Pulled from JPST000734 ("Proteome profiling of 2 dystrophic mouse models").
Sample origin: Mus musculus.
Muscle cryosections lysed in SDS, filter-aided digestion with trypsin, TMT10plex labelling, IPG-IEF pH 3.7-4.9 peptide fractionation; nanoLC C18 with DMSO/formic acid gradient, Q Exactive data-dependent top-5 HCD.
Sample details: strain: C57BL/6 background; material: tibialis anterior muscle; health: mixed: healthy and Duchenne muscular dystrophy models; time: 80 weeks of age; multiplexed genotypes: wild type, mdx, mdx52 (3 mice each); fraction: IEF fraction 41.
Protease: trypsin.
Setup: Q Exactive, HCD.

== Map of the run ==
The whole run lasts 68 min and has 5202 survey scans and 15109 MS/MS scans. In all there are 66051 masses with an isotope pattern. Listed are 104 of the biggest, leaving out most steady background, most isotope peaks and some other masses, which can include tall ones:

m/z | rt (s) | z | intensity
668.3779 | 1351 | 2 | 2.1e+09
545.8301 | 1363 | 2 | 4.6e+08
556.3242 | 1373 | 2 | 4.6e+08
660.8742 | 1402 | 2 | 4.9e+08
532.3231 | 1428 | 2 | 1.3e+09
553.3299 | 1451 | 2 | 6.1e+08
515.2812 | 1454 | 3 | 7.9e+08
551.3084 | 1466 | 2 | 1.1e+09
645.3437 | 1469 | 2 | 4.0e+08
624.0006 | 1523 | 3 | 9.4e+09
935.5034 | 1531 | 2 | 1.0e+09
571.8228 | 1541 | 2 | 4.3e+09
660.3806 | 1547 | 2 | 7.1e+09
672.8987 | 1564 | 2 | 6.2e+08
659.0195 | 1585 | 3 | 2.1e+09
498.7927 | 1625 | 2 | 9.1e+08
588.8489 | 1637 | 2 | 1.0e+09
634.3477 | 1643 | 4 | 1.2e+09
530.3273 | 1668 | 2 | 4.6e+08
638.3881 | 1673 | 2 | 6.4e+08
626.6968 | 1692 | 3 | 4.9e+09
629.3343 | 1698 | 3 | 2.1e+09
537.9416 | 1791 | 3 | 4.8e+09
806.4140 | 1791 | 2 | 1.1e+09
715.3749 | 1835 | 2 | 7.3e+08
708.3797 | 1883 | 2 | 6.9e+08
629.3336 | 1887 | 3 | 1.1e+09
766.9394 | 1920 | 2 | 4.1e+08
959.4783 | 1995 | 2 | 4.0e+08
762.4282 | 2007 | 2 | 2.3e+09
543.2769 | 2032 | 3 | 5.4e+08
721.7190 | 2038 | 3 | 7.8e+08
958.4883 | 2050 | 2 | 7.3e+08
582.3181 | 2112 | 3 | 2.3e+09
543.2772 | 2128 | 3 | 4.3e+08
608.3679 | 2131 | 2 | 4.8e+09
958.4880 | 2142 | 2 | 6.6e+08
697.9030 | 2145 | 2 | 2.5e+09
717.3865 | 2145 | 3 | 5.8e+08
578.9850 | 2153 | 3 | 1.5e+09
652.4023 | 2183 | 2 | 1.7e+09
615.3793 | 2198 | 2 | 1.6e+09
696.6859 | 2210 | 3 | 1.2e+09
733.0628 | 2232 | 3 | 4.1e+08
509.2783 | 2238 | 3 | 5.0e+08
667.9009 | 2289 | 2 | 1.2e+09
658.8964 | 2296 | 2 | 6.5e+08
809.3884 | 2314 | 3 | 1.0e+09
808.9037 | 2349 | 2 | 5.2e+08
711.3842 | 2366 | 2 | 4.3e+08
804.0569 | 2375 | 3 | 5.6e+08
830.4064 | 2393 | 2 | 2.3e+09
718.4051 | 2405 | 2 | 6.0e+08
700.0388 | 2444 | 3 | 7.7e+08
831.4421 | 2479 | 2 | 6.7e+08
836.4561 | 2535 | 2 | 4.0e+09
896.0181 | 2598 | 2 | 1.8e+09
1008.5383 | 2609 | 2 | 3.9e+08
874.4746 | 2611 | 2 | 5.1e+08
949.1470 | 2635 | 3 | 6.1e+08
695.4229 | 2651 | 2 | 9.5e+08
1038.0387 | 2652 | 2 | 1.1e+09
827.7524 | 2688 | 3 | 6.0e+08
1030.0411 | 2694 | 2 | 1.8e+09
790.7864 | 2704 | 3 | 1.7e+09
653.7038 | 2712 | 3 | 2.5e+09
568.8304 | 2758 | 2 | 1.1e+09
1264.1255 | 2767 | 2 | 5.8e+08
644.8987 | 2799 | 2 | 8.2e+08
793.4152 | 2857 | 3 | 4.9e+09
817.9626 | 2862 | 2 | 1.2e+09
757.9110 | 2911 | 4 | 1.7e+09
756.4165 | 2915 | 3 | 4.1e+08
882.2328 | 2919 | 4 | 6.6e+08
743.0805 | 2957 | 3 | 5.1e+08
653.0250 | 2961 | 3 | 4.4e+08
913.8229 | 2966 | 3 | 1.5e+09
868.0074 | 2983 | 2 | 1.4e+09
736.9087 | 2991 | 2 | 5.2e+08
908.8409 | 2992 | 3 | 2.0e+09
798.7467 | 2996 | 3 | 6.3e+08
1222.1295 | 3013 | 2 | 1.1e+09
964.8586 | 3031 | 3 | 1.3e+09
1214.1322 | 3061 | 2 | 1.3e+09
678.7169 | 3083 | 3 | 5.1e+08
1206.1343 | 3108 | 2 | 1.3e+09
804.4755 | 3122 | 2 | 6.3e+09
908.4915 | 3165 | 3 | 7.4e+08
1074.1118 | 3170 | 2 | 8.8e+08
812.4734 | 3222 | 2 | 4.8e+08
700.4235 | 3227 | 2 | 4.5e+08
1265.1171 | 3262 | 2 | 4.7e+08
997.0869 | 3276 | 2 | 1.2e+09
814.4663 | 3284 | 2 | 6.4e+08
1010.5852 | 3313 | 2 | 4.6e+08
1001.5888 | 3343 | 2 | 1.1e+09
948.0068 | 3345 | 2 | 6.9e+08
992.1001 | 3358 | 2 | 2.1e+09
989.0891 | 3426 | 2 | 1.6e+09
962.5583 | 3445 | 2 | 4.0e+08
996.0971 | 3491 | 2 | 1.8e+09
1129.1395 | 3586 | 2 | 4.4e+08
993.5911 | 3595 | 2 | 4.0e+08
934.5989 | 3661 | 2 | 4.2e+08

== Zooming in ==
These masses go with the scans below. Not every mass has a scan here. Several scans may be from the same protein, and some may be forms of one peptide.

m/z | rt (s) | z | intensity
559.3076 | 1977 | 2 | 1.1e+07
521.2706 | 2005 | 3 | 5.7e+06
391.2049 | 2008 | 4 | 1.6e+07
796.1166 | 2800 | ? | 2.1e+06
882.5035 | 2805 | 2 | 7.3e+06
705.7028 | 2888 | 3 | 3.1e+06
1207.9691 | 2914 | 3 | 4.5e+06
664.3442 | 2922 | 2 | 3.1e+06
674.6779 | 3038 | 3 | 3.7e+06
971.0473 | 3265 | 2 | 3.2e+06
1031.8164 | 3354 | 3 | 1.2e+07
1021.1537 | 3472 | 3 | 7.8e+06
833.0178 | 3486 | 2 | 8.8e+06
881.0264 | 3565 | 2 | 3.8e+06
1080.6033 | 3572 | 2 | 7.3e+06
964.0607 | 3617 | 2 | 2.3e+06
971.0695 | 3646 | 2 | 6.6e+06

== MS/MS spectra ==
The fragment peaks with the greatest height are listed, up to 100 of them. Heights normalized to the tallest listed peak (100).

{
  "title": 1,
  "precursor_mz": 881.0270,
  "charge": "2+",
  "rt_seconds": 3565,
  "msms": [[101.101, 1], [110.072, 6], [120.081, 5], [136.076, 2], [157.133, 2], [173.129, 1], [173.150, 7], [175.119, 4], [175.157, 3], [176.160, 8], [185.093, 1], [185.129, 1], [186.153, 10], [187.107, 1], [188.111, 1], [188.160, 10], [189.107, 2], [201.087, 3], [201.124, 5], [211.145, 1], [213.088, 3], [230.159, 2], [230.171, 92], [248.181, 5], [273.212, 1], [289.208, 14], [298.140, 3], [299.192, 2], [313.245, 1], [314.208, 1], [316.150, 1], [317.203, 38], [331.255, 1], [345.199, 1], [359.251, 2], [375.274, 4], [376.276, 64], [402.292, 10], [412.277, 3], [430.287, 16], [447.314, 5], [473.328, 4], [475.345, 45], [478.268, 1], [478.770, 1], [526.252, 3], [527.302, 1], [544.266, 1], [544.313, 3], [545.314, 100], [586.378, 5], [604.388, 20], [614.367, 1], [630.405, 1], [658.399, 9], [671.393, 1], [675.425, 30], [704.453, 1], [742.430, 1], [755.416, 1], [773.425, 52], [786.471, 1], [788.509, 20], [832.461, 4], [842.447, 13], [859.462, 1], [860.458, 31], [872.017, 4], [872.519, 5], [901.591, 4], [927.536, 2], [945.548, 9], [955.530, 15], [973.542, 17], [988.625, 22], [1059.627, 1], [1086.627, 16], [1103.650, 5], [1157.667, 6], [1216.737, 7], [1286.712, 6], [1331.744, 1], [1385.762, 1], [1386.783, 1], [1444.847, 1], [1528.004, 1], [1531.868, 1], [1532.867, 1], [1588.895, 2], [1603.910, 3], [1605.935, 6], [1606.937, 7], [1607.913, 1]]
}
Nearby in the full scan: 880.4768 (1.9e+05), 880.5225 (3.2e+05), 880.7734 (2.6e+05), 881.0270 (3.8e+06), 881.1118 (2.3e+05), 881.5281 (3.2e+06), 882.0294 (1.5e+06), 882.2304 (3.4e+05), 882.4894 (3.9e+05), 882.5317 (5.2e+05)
Marked peaks: 376.276 is y1+ +K(tmt), 475.345 is y2+ +V, 604.388 is y3+ +E, 675.425 is y4+ +A, 788.509 is y5+ +I, 901.591 is y6+ +I, 988.625 is y7+ +S, 1103.650 is y8+ +D, 1216.737 is y9+ +L, 1444.847 is y11+ +LD, 317.203 is b1+ +(tmt)-S, 430.287 is b2+ +L, 545.314 is b3+ +D, 658.399 is b4+ +L, 773.425 is b5+ +D, 860.458 is b6+ +S, 973.542 is b7+ +I, 1086.627 is b8+ +I, 1157.667 is b9+ +A, 1286.712 is b10+ +E, 359.251 is y1-NH3+, 586.378 is y3-H2O+, 412.277 is b2-H2O+, 527.302 is b3-H2O+, 755.416 is b5-H2O+, 842.447 is b6-H2O+, 955.530 is b7-H2O+, 289.208 is a1+, 402.292 is a2+, 630.405 is a4+, 832.461 is a6+, 945.548 is a7+, 872.017 is prec-H2O++, 872.519 is prec-NH3++, 157.133 is int(IA-CO), 173.129 is int(SI-CO), 185.129 is int(IA), 201.087 is int(AE), 201.124 is int(SI), 298.140 is int(LDS-H2O), 314.208 is int(SII), 316.150 is int(LDS), 230.171 is tag ion
Assignment: (tmt)-SLDLDSIIAEVK(tmt)
Confidence: 99%
Also possible: none close
From: Keratin, type II cytoskeletal 1 (KRT1, P04264, Homo sapiens) (or a close relative), a common contaminant

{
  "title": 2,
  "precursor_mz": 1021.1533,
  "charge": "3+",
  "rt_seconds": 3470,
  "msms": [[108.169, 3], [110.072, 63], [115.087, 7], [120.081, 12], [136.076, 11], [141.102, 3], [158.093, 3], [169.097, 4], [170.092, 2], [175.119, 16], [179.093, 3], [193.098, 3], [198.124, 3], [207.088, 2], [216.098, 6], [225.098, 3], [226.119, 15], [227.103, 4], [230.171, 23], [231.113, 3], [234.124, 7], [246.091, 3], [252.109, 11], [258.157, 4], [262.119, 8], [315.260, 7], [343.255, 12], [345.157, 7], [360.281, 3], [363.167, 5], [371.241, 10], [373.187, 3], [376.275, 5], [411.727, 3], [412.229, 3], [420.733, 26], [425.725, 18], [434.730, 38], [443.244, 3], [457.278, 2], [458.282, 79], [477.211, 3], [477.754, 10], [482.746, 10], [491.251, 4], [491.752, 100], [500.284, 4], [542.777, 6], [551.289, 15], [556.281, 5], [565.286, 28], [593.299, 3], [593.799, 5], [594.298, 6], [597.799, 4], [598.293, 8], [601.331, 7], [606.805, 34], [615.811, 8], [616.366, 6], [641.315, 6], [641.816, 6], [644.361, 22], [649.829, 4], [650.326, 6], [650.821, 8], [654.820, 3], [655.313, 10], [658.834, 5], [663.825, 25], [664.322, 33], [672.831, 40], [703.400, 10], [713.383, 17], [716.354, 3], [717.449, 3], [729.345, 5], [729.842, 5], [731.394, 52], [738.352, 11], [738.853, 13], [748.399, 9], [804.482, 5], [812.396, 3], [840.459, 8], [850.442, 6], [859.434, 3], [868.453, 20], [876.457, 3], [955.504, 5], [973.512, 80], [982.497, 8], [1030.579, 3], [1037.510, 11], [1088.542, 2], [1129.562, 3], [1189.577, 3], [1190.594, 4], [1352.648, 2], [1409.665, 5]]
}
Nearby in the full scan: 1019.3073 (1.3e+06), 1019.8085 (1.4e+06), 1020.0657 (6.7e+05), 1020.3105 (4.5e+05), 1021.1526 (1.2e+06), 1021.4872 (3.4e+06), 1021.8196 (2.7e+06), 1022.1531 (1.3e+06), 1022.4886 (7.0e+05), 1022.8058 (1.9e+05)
Marked peaks: 175.119 is y1+ +R, 812.396 is y6+, 1037.510 is y8+ +PQ, 343.255 is b1+ +(tmt)-L, 458.282 is b2+ +D, 644.361 is b3+ +W, 731.394 is b4+ +S, 868.453 is b5+ +H, 434.730 is b5++, 982.497 is b6+ +N, 491.752 is b6++, 1129.562 is b7+ +F, 565.286 is b7++, 615.811 is b8++ +T, 672.831 is b9++ +N, 738.352 is b10++ +M, 158.093 is y1-NH3+, 258.157 is y2-CH4SO+, 371.241 is y3-CH4SO+, 500.284 is y4-CH4SO+, 601.331 is y5-CH4SO+, 748.399 is y6-CH4SO+, 876.457 is y7-CH4SO+, 973.512 is y8-CH4SO+, 1088.542 is y9-CH4SO+, 1352.648 is y11-CH4SO+, 1409.665 is y12-CH4SO+, 713.383 is b4-H2O+, 850.442 is b5-H2O+, 425.725 is b5-H2O++, 482.746 is b6-H2O++, 556.281 is b7-H2O++, 606.805 is b8-H2O++, 663.825 is b9-H2O++, 664.322 is b9-NH3++, 729.345 is b10-H2O++, 729.842 is b10-NH3++, 315.260 is a1+, 616.366 is a3+, 703.400 is a4+, 840.459 is a5+, 198.124 is int(PQ-CO), 207.088 is int(SH-H2O), 216.098 is int(TN), 225.098 is int(SH), 226.119 is int(PQ), 234.124 is int(NF-CO), 246.091 is int(NM), 252.109 is int(HN), 262.119 is int(NF), 345.157 is int(NFT-H2O), 363.167 is int(NFT), 373.187 is int(PQF), 477.211 is int(NFTN), 491.251 is int(FTEL), 110.072 is H immonium, 120.081 is F immonium, 136.076 is Y immonium, 230.171 is tag ion, 738.853 is b10++ M+1
Assignment: (tmt)-LDWSHNFTNMLGYTDPQFTELM(ox)R
Confidence: 99%
Also possible: none close
From: Citrate synthase, mitochondrial (Cs, Q9CZU6)

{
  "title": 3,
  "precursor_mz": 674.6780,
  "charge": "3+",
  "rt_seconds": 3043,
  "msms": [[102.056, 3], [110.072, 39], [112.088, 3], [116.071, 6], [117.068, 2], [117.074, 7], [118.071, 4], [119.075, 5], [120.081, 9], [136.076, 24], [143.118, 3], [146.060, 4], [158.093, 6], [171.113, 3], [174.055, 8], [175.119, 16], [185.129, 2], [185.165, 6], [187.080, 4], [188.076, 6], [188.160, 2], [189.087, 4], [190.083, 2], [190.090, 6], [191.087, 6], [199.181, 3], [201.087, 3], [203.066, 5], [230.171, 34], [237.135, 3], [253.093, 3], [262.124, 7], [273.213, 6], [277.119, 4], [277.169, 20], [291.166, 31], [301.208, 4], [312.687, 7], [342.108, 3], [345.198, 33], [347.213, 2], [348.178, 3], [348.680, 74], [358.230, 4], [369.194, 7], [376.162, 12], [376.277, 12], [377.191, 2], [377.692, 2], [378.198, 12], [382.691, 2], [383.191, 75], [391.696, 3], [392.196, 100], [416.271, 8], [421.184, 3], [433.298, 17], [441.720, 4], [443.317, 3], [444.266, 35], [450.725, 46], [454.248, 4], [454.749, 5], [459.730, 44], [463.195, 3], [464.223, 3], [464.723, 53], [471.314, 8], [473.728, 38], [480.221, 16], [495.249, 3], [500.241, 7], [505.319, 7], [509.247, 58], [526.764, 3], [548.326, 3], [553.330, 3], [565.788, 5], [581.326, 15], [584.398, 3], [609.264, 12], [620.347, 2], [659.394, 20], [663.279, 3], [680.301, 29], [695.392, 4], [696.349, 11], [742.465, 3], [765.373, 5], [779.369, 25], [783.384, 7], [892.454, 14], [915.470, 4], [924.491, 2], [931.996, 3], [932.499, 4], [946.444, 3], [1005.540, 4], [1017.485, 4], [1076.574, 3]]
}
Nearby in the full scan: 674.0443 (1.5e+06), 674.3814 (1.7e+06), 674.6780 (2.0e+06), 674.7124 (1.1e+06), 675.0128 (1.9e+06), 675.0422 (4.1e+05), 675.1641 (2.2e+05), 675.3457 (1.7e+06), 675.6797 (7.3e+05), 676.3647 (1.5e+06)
Marked peaks: 175.119 is y1+ +R, 480.221 is y3+ +SW(diox), 609.264 is y4+ +E, 680.301 is y5+ +A, 779.369 is y6+ +V, 892.454 is y7+ +L, 1005.540 is y8+ +L, 1076.574 is y9+ +A, 345.198 is b1+ +(tmt)-D, 444.266 is b2+ +V, 581.326 is b3+ +H, 291.166 is b3++, 696.349 is b4+ +D, 348.680 is b4++, 783.384 is b5+ +S, 392.196 is b5++, 946.444 is b6+ +Y, 473.728 is b6++, 1017.485 is b7+ +A, 509.247 is b7++, 565.788 is b8++ +L, 158.093 is y1-NH3+, 376.162 is y2-NH3+, 463.195 is y3-NH3+, 663.279 is y5-NH3+, 765.373 is b5-H2O+, 383.191 is b5-H2O++, 464.723 is b6-H2O++, 500.241 is b7-H2O++, 416.271 is a2+, 553.330 is a3+, 143.118 is int(VA-CO), 171.113 is int(VA), 185.129 is int(AL), 201.087 is int(AE), 203.066 is int(DS), 237.135 is int(VH), 253.093 is int(HD), 102.056 is E immonium, 110.072 is H immonium, 112.088 is R-NH3 immonium, 136.076 is Y immonium, 230.171 is tag ion
Assignment: (tmt)-DVHDSYALLVAESW(diox)R
Confidence: 90%
Also possible: none close
From: Synemin (Synm, Q70IV5)

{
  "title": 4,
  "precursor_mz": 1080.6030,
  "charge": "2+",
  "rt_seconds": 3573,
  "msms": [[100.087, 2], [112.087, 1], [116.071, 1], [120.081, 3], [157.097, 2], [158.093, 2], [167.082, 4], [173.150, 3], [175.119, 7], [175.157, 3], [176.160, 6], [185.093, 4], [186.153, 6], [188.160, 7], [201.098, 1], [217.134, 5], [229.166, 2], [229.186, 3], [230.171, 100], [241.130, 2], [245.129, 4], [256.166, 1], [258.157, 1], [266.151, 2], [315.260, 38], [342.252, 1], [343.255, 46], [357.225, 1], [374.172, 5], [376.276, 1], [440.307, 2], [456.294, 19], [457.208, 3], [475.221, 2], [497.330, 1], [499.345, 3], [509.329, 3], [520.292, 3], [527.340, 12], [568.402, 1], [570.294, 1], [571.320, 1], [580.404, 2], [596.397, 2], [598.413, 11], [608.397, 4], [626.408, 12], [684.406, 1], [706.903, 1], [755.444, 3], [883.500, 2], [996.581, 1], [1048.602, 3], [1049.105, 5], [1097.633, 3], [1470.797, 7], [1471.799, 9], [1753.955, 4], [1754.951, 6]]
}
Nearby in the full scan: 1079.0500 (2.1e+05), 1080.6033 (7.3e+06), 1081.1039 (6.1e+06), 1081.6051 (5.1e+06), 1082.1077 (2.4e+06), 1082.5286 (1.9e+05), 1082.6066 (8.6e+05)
Marked peaks: 175.119 is y1+ +R, 520.292 is y4+ +VVM(ox), 343.255 is b1+ +(tmt)-L, 440.307 is b2+ +P, 527.340 is b3+ +S, 626.408 is b4+ +V, 158.093 is y1-NH3+, 258.157 is y2-CH4SO+, 357.225 is y3-CH4SO+, 456.294 is y4-CH4SO+, 571.320 is y5-CH4SO+, 684.406 is y6-CH4SO+, 755.444 is y7-CH4SO+, 883.500 is y8-CH4SO+, 996.581 is y9-CH4SO+, 1097.633 is y10-CH4SO+, 1470.797 is y13-CH4SO+, 1753.955 is y16-CH4SO+, 509.329 is b3-H2O+, 608.397 is b4-H2O+, 315.260 is a1+, 499.345 is a3+, 598.413 is a4+, 1048.602 is prec-CH4SO++, 374.172 is int(PFE), 475.221 is int(PFET), 112.087 is R-NH3 immonium, 120.081 is F immonium, 230.171 is tag ion, 1049.105 is prec-CH4SO++ M+1, 1471.799 is y13-CH4SO+ M+1, 1754.951 is y16-CH4SO+ M+1
Assignment: (tmt)-LPSVPFETIQALDVVM(ox)R
Confidence: 90%
Also possible: none close
From: Protein argonaute-2 (Ago2, Q8CJG0)

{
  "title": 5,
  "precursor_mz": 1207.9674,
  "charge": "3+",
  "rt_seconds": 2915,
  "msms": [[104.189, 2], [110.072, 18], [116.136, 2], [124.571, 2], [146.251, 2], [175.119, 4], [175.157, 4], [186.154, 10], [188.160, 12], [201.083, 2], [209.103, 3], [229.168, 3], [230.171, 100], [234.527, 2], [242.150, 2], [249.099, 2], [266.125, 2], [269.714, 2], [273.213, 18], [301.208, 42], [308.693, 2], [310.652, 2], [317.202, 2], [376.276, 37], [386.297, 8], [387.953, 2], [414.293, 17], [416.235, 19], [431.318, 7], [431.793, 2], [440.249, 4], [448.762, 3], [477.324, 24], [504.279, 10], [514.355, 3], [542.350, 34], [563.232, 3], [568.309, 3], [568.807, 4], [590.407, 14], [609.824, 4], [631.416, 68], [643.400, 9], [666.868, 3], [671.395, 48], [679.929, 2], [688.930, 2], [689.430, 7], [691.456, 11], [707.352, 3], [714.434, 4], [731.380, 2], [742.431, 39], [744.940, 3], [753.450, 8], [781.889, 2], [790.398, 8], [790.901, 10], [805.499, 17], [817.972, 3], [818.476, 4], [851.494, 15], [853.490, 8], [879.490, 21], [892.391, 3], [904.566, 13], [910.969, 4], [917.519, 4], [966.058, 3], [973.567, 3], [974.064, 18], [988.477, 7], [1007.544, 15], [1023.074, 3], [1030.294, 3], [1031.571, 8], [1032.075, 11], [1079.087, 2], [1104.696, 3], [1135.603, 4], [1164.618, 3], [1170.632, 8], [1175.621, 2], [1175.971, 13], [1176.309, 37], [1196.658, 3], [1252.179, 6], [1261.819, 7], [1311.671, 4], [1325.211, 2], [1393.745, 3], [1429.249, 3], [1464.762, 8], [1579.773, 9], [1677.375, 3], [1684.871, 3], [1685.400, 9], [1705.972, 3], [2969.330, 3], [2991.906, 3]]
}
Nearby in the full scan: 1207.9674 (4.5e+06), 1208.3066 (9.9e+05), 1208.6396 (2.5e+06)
Marked peaks: no assignments
Assignment: no confident match

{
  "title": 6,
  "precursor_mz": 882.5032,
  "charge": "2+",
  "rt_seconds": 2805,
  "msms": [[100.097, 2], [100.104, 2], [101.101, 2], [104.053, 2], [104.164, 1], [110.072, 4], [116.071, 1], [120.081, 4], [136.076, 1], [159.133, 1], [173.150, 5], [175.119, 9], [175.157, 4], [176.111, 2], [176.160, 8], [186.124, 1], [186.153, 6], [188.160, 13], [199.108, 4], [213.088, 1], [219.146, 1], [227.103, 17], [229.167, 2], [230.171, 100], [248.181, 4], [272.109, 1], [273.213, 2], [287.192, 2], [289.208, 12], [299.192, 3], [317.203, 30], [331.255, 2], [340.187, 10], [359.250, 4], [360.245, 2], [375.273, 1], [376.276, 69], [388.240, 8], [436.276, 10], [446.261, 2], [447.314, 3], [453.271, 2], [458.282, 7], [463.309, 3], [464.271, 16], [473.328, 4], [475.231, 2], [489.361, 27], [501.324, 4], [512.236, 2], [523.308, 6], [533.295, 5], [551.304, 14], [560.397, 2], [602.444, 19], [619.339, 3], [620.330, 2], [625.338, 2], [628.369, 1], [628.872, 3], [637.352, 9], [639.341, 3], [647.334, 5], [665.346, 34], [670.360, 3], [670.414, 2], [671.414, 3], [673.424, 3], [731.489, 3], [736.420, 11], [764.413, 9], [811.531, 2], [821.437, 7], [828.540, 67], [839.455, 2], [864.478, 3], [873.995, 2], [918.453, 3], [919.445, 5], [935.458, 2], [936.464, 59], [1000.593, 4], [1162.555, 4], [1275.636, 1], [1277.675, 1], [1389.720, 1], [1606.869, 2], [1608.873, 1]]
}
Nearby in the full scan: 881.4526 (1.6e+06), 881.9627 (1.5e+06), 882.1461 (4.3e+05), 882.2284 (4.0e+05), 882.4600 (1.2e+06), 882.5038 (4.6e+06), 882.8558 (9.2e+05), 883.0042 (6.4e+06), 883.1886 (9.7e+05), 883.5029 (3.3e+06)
Marked peaks: 376.276 is y1+ +K(tmt), 489.361 is y2+ +I, 602.444 is y3+ +I, 731.489 is y4+ +E, 828.540 is y5+ +P, 1000.593 is y7+ +GD, 317.203 is b1+ +(tmt)-S, 464.271 is b2+ +F, 551.304 is b3+ +S, 665.346 is b4+ +N, 764.413 is b5+ +V, 821.437 is b6+ +G, 936.464 is b7+ +D, 1162.555 is b9+ +PE, 1275.636 is b10+ +I, 359.250 is y1-NH3+, 446.261 is b2-H2O+, 533.295 is b3-H2O+, 647.334 is b4-H2O+, 918.453 is b7-H2O+, 919.445 is b7-NH3+, 289.208 is a1+, 436.276 is a2+, 523.308 is a3+, 637.352 is a4+, 736.420 is a5+, 873.995 is prec-NH3++, 199.108 is int(PE-CO), 213.088 is int(DP), 227.103 is int(PE), 340.187 is int(PEI), 453.271 is int(PEII), 120.081 is F immonium, 230.171 is tag ion
Assignment: (tmt)-SFSNVGDPEIIK(tmt)
Confidence: 99%
Also possible: none close
From: Nardilysin (Nrdc, Q8BHG1)

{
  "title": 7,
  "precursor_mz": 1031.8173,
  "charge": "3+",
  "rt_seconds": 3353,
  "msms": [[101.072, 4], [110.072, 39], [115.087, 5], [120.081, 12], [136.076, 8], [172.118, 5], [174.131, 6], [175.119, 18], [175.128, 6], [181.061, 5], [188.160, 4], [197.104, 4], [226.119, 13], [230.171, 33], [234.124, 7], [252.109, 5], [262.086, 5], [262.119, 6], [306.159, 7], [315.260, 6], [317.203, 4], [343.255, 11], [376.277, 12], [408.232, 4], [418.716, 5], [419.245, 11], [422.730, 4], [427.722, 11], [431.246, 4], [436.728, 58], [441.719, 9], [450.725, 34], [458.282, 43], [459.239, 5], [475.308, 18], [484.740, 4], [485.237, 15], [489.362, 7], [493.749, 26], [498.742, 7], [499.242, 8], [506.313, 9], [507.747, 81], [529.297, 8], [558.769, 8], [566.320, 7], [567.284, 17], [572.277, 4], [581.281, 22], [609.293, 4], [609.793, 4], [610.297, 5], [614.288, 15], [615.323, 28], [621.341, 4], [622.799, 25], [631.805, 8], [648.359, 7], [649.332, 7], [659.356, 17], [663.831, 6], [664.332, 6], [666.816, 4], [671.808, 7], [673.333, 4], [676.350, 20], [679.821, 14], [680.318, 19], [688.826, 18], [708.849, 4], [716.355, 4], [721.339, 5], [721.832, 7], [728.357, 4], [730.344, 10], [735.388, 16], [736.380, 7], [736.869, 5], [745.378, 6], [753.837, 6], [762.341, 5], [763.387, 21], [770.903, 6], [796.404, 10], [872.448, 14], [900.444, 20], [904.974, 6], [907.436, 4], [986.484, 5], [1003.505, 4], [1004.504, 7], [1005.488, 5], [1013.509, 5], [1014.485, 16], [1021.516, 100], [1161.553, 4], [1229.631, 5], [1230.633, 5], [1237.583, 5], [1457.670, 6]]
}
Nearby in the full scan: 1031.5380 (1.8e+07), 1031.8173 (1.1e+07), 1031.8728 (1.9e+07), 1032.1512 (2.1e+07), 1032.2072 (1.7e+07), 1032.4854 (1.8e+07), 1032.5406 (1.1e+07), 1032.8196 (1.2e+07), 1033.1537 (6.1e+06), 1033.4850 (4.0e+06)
Compared with scan 2, the neutral mass is about 31.99 Da heavier. Shared peaks include scan 2's b1+, b2+ and y1+. Moved by the same mass, divided by the ion's charge: scan 2's b3+ to 676.350, b4+ to 763.387, b5+ to 900.444, b5++ to 450.725, b6+ to 1014.485.
Marked peaks: 175.119 is y1+ +R, 306.159 is y2+ +M, 419.245 is y3+ +L, 649.332 is y5+ +TE, 796.404 is y6+ +F, 1021.516 is y8+ +PQ, 1237.583 is y10+ +TD, 1457.670 is y12+ +GY, 343.255 is b1+ +(tmt)-L, 458.282 is b2+ +D, 676.350 is b3+ +W(diox), 763.387 is b4+ +S, 900.444 is b5+ +H, 450.725 is b5++, 1014.485 is b6+ +N, 507.747 is b6++, 1161.553 is b7+ +F, 581.281 is b7++, 631.805 is b8++ +T, 688.826 is b9++ +N, 762.341 is b10++ +M(ox), 907.436 is y7-NH3+, 1003.505 is y8-H2O+, 610.297 is y10-H2O++, 745.378 is b4-H2O+, 441.719 is b5-H2O++, 498.742 is b6-H2O++, 572.277 is b7-H2O++, 622.799 is b8-H2O++, 679.821 is b9-H2O++, 680.318 is b9-NH3++, 753.837 is b10-NH3++, 315.260 is a1+, 648.359 is a3+, 735.388 is a4+, 872.448 is a5+, 226.119 is int(PQ), 234.124 is int(NF-CO), 252.109 is int(HN), 262.086 is int(NM(ox)), 262.119 is int(NF), 101.072 is Q immonium, 110.072 is H immonium, 120.081 is F immonium, 136.076 is Y immonium, 230.171 is tag ion, 499.242 is b6-H2O++ M+1
Assignment: (tmt)-LDW(diox)SHNFTNM(ox)LGYTDPQFTELMR
Confidence: 90%
Also possible: none close
From: Citrate synthase, mitochondrial (Cs, Q9CZU6)

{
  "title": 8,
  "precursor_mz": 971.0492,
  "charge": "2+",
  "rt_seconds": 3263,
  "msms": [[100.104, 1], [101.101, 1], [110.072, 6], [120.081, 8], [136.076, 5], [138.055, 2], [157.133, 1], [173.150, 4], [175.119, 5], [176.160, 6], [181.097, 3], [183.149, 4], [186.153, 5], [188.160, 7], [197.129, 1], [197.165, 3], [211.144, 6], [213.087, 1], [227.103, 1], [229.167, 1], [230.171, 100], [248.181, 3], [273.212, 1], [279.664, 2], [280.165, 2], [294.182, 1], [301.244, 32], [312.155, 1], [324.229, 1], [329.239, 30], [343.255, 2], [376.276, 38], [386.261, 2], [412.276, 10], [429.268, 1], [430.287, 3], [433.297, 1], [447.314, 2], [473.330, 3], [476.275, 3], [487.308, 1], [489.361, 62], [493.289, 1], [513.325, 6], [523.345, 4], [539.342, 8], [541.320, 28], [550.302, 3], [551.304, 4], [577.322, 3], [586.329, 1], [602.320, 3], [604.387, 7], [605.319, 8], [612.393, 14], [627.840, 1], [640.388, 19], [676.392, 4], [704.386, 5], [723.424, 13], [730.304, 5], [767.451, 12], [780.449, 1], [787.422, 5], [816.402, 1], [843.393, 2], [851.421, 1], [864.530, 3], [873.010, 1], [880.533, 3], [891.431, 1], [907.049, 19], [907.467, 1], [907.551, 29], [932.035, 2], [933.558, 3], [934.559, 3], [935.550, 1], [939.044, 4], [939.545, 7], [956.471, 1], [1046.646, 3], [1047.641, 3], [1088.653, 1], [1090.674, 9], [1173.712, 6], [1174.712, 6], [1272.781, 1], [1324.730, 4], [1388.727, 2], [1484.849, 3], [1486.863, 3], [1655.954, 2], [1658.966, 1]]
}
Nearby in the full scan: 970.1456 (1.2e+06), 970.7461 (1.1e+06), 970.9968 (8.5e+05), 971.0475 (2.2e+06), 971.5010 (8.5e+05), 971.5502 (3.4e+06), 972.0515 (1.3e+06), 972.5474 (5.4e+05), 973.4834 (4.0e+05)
Marked peaks: 376.276 is y1+ +K(tmt), 489.361 is y2+ +L, 604.387 is y3+ +D, 767.451 is y4+ +Y, 880.533 is y5+ +I, 1090.674 is y7+ +PL, 329.239 is b1+ +(tmt)-V, 476.275 is b2+ +M(ox), 605.319 is b3+ +E, 704.386 is b4+ +V, 851.421 is b5+ +M(ox), 1173.712 is y8-CH4SO+, 1272.781 is y9-CH4SO+, 412.276 is b2-CH4SO+, 541.320 is b3-CH4SO+, 640.388 is b4-CH4SO+, 787.422 is b5-CH4SO+, 1388.727 is b10-CH4SO+, 301.244 is a1+, 577.322 is a3+, 676.392 is a4+, 939.044 is prec-CH4SO++, 324.229 is int(PLI), 602.320 is int(PLIYD), 136.076 is Y immonium, 230.171 is tag ion, 939.545 is prec-CH4SO++ M+1, 1174.712 is y8-CH4SO+ M+1
Assignment: (tmt)-VM(ox)EVM(ox)PLIYDLK(tmt)
Confidence: 99%
Also possible: none close
From: Pyruvate dehydrogenase phosphatase regulatory subunit, mitochondrial (Pdpr, Q7TSQ8)

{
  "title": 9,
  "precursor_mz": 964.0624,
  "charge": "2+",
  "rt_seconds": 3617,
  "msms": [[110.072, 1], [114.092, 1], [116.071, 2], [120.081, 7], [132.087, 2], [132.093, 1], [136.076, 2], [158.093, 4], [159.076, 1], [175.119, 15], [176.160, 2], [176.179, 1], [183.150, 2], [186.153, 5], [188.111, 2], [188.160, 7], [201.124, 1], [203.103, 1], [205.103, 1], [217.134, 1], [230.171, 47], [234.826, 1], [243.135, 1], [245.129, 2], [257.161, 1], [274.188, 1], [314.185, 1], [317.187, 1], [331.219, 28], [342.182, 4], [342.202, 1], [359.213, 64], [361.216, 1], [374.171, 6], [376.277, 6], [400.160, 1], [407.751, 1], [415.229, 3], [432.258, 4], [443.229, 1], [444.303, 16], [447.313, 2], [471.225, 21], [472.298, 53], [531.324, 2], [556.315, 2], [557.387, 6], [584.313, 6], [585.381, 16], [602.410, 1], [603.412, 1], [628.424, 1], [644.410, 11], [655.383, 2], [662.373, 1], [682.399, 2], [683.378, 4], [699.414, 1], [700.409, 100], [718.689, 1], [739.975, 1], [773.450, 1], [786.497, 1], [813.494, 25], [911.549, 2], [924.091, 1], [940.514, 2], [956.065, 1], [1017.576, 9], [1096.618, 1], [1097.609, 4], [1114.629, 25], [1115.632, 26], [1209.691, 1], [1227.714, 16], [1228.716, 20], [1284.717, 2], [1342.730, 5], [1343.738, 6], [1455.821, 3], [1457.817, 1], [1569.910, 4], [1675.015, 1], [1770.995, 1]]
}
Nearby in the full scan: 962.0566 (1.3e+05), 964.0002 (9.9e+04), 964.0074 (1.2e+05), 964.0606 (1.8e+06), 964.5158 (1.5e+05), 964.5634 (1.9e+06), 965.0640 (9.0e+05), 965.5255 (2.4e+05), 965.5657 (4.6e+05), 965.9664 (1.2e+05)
Marked peaks: 175.119 is y1+ +R, 274.188 is y2+ +V, 432.258 is y4+ +TG, 531.324 is y5+ +V, 644.410 is y6+ +I, 773.450 is y7+ +E, 1017.576 is y9+ +PF, 1114.629 is y10+ +P, 1227.714 is y11+ +L, 1342.730 is y12+ +D, 1455.821 is y13+ +I, 359.213 is b1+ +(tmt)-E, 472.298 is b2+ +L, 585.381 is b3+ +I, 700.409 is b4+ +D, 813.494 is b5+ +L, 158.093 is y1-NH3+, 257.161 is y2-NH3+, 314.185 is y3-NH3+, 415.229 is y4-NH3+, 1096.618 is y10-H2O+, 1097.609 is y10-NH3+, 1209.691 is y11-H2O+, 682.399 is b4-H2O+, 331.219 is a1+, 444.303 is a2+, 557.387 is a3+, 159.076 is int(TG), 201.124 is int(VT), 217.134 is int(PF-CO), 243.135 is int(EI), 245.129 is int(PF), 342.182 is int(PPF), 342.202 is int(LID), 374.171 is int(PFE), 471.225 is int(PPFE), 584.313 is int(PPFEI), 683.378 is int(PPFEIV), 120.081 is F immonium, 230.171 is tag ion, 1115.632 is y10+ M+1, 1228.716 is y11+ M+1, 1343.738 is y12+ M+1
Assignment: (tmt)-ELIDLPPFEIVTGVR
Confidence: 99%
Also possible: none close
From: C->U-editing enzyme APOBEC-2 (Apobec2, Q9WV35)

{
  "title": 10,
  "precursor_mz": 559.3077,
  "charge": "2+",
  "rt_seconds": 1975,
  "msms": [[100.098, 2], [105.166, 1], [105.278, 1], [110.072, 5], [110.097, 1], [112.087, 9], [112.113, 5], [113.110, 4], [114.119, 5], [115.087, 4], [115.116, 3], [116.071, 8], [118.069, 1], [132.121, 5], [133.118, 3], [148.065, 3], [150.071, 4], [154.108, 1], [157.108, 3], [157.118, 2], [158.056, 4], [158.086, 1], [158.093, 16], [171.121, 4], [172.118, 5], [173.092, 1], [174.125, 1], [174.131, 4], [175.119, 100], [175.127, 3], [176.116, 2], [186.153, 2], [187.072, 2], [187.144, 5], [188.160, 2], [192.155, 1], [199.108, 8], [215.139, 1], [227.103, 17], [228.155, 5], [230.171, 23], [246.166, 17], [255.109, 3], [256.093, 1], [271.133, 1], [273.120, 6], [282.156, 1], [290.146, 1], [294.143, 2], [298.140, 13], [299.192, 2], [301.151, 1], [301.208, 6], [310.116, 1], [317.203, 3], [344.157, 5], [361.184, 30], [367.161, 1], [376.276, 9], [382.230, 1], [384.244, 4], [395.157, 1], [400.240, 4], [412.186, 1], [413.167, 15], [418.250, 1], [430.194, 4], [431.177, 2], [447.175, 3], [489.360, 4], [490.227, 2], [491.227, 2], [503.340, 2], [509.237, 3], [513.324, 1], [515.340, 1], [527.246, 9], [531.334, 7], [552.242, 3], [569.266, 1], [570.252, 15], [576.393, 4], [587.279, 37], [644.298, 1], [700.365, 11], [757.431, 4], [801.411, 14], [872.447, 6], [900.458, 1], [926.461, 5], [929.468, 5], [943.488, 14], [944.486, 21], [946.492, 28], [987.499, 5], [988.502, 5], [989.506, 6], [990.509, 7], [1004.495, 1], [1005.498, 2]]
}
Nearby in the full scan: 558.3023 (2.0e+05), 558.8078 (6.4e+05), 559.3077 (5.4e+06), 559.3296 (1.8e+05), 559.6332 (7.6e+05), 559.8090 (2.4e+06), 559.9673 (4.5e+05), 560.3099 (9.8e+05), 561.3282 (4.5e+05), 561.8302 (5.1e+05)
Marked peaks: no assignments
Assignment: unknown

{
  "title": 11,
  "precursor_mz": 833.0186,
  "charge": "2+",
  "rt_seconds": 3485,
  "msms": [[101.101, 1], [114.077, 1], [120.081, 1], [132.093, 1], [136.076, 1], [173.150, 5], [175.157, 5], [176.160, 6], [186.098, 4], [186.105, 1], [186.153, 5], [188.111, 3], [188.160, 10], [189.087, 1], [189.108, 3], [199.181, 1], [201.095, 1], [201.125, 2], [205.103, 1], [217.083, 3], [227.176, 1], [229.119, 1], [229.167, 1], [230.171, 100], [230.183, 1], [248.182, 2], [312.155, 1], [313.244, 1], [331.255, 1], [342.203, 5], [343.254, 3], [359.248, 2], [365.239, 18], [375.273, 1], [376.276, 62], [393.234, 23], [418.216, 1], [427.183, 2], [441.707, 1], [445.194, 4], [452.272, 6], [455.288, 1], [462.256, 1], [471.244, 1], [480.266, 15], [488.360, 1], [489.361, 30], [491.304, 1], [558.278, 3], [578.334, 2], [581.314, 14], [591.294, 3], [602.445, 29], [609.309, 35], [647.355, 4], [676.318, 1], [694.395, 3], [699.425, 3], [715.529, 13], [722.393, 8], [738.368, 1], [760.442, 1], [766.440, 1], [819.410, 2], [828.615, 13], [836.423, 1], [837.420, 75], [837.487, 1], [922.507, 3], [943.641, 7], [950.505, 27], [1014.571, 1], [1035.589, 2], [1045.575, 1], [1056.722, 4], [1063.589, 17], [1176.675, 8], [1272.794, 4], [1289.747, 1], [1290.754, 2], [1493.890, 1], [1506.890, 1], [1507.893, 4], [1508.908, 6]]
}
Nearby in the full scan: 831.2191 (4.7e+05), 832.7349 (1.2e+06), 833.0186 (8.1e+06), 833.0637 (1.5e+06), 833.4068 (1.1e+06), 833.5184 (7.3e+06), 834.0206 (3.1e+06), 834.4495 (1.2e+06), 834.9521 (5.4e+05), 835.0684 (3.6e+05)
Marked peaks: 376.276 is y1+ +K(tmt), 489.361 is y2+ +L, 602.445 is y3+ +L, 715.529 is y4+ +I, 828.615 is y5+ +I, 943.641 is y6+ +D, 1056.722 is y7+ +I, 1272.794 is y9+ +SE, 393.234 is b1+ +(tmt)-Y, 480.266 is b2+ +S, 609.309 is b3+ +E, 722.393 is b4+ +I, 837.420 is b5+ +D, 950.505 is b6+ +I, 1063.589 is b7+ +I, 1176.675 is b8+ +L, 1289.747 is b9+ +L, 359.248 is y1-NH3+, 462.256 is b2-H2O+, 591.294 is b3-H2O+, 819.410 is b5-H2O+, 1045.575 is b7-H2O+, 365.239 is a1+, 452.272 is a2+, 581.314 is a3+, 694.395 is a4+, 922.507 is a6+, 1035.589 is a7+, 189.087 is int(SE-CO), 199.181 is int(II-CO), 201.125 is int(ID-CO), 217.083 is int(SE), 227.176 is int(II), 229.119 is int(ID), 342.203 is int(IDI), 445.194 is int(SEID), 455.288 is int(IDII), 471.244 is int(EIDI), 136.076 is Y immonium, 230.171 is tag ion
Assignment: (tmt)-YSEIDIILLK(tmt)
Confidence: 99%
Also possible: none close
From: Transportin-2 (Tnpo2, Q99LG2)

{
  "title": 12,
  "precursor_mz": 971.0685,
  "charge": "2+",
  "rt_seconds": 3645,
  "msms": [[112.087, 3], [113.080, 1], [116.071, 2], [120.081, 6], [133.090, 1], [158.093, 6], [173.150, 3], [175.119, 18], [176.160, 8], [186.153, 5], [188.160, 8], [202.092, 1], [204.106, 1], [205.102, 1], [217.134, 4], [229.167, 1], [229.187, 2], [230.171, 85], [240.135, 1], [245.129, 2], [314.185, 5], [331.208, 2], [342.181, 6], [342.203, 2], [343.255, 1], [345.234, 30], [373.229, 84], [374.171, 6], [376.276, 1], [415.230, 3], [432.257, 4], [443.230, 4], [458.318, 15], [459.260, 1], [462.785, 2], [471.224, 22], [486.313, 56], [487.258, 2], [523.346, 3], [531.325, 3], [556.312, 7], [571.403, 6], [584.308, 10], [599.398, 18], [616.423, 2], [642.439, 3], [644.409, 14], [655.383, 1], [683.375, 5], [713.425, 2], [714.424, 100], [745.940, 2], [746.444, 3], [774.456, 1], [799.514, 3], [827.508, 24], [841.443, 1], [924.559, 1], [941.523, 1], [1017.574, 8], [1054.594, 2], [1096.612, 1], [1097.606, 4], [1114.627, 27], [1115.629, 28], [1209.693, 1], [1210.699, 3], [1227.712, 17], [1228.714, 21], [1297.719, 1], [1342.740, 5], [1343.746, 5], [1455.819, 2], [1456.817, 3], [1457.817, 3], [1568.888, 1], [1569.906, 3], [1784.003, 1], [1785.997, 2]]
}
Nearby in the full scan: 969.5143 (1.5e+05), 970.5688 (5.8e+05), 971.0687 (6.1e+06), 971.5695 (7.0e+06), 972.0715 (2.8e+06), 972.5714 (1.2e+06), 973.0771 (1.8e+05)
Relative to scan 9, the neutral mass is about 14.01 Da heavier. The peaks in common include scan 9's y4+, y5+, y6+, y9+, y10+, y11+, y12+ and y13+. Moved by the same mass: that scan's b1+ to 373.229, b2+ to 486.313, b3+ to 599.398, b4+ to 714.424, b5+ to 827.508.
Marked peaks: 175.119 is y1+ +R, 331.208 is y3+ +GV, 432.257 is y4+ +T, 531.325 is y5+ +V, 644.409 is y6+ +I, 1017.574 is y9+ +PFE, 1114.627 is y10+ +P, 1227.712 is y11+ +L, 1342.740 is y12+ +D, 1455.819 is y13+ +I, 373.229 is b1+ +(tmt)-E(me), 486.313 is b2+ +L, 599.398 is b3+ +I, 714.424 is b4+ +D, 827.508 is b5+ +L, 924.559 is b6+ +P, 1297.719 is b9+ +PFE, 158.093 is y1-NH3+, 314.185 is y3-NH3+, 415.230 is y4-NH3+, 1096.612 is y10-H2O+, 1097.606 is y10-NH3+, 1209.693 is y11-H2O+, 345.234 is a1+, 458.318 is a2+, 571.403 is a3+, 799.514 is a5+, 217.134 is int(PF-CO), 245.129 is int(PF), 342.181 is int(PPF), 342.203 is int(LID), 374.171 is int(PFE), 471.224 is int(PPFE), 487.258 is int(PFEI), 584.308 is int(PPFEI), 683.375 is int(PPFEIV), 112.087 is R-NH3 immonium, 120.081 is F immonium, 230.171 is tag ion, 1115.629 is y10+ M+1, 1228.714 is y11+ M+1, 1343.746 is y12+ M+1, 1456.817 is y13+ M+1, 1457.817 is y13+ M+2
Assignment: (tmt)-E(me)LIDLPPFEIVTGVR
Confidence: 90%
Also possible: none close
From: C->U-editing enzyme APOBEC-2 (Apobec2, Q9WV35)

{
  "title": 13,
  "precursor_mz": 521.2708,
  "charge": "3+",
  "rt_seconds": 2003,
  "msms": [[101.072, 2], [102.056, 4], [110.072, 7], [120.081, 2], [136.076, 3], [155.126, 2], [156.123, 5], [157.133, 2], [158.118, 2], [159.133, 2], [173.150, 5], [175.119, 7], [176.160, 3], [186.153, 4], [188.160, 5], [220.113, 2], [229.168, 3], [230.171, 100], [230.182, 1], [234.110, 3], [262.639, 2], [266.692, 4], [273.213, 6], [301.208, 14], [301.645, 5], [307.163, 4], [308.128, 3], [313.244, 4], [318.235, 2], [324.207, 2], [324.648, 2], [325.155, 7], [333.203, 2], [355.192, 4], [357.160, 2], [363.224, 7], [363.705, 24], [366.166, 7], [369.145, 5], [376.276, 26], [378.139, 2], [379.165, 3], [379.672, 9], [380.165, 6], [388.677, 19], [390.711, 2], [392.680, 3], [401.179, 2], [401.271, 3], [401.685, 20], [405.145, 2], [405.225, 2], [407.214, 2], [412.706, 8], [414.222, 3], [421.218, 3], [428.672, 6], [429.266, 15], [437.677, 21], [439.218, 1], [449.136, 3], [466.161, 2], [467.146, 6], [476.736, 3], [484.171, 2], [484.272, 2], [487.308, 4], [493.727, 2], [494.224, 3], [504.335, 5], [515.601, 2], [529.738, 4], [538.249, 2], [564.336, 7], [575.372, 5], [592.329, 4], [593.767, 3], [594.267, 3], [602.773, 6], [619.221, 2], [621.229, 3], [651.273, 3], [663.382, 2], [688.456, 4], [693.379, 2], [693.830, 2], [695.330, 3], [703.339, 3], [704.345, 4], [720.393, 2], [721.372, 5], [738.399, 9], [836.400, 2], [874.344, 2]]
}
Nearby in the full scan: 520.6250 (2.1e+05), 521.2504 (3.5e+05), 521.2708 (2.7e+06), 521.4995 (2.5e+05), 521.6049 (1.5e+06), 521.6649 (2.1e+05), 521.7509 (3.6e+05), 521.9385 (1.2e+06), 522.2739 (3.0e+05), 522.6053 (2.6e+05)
Marked peaks: 376.276 is y1+ +K(tmt), 504.335 is y2+ +Q, 575.372 is y3+ +A, 688.456 is y4+ +I, 421.218 is y5++ +D(ca), 301.208 is b1+ +(tmt)-A, 429.266 is b2+ +Q, 592.329 is b3+ +Y, 721.372 is b4+ +E, 874.344 is b5+ +D(ca), 487.308 is y2-NH3+, 412.706 is y5-NH3++, 476.736 is y6-H2O++, 704.345 is b4-NH3+, 273.213 is a1+, 401.271 is a2+, 564.336 is a3+, 693.379 is a4+, 466.161 is int(D(ca)IAQ), 467.146 is int(ED(ca)IA), 101.072 is Q immonium, 102.056 is E immonium, 136.076 is Y immonium, 230.171 is tag ion
Assignment: (tmt)-AQYEDIAQK(tmt), carrying a calcium ion in place of two protons (+37.947 Da) at an undetermined site
Confidence: 90%
Also possible: none close
From: Keratin, type II cytoskeletal 1 (KRT1, P04264, Homo sapiens) (or a close relative), a common contaminant

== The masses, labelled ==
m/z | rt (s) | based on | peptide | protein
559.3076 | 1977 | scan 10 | no label | -
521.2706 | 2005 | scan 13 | (tmt)-AQYEDIAQK(tmt) with a calcium ion in place of two protons (+37.947 Da) (unlocalised) | KRT1 of Homo sapiens (or a close relative), a contaminant
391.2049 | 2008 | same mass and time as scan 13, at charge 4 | (tmt)-AQYEDIAQK(tmt), carrying a calcium ion in place of two protons (+37.947 Da) at an undetermined site | KRT1 of Homo sapiens (or a close relative), a contaminant
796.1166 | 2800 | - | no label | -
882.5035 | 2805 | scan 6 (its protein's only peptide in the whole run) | (tmt)-SFSNVGDPEIIK(tmt) | Nrdc (rests on one peptide)
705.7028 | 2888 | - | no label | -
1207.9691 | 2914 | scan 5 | no label | -
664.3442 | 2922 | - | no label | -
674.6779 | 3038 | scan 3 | (tmt)-DVHDSYALLVAESW(diox)R | Synm
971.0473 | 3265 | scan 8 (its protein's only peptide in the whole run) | (tmt)-VM(ox)EVM(ox)PLIYDLK(tmt) | Pdpr (rests on one peptide)
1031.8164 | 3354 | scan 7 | (tmt)-LDW(diox)SHNFTNM(ox)LGYTDPQFTELMR | Cs
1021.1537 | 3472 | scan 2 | (tmt)-LDWSHNFTNMLGYTDPQFTELM(ox)R | Cs
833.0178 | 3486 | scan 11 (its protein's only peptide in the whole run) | (tmt)-YSEIDIILLK(tmt) | Tnpo2 (rests on one peptide)
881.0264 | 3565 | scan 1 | (tmt)-SLDLDSIIAEVK(tmt) | KRT1 of Homo sapiens (or a close relative), a contaminant
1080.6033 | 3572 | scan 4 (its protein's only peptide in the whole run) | (tmt)-LPSVPFETIQALDVVM(ox)R | Ago2 (rests on one peptide)
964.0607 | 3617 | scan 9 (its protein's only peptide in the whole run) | (tmt)-ELIDLPPFEIVTGVR | Apobec2 (rests on one peptide)
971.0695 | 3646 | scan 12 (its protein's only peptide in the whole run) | (tmt)-E(me)LIDLPPFEIVTGVR | Apobec2 (rests on one peptide)

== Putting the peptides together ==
- Scans 1 and 13: 2 peptides of Keratin, type II cytoskeletal 1 (KRT1, P04264, Homo sapiens), a common contaminant. These scans cover residues 344-364 of its 644 residues. 1 of the peptides could also come from a close relative.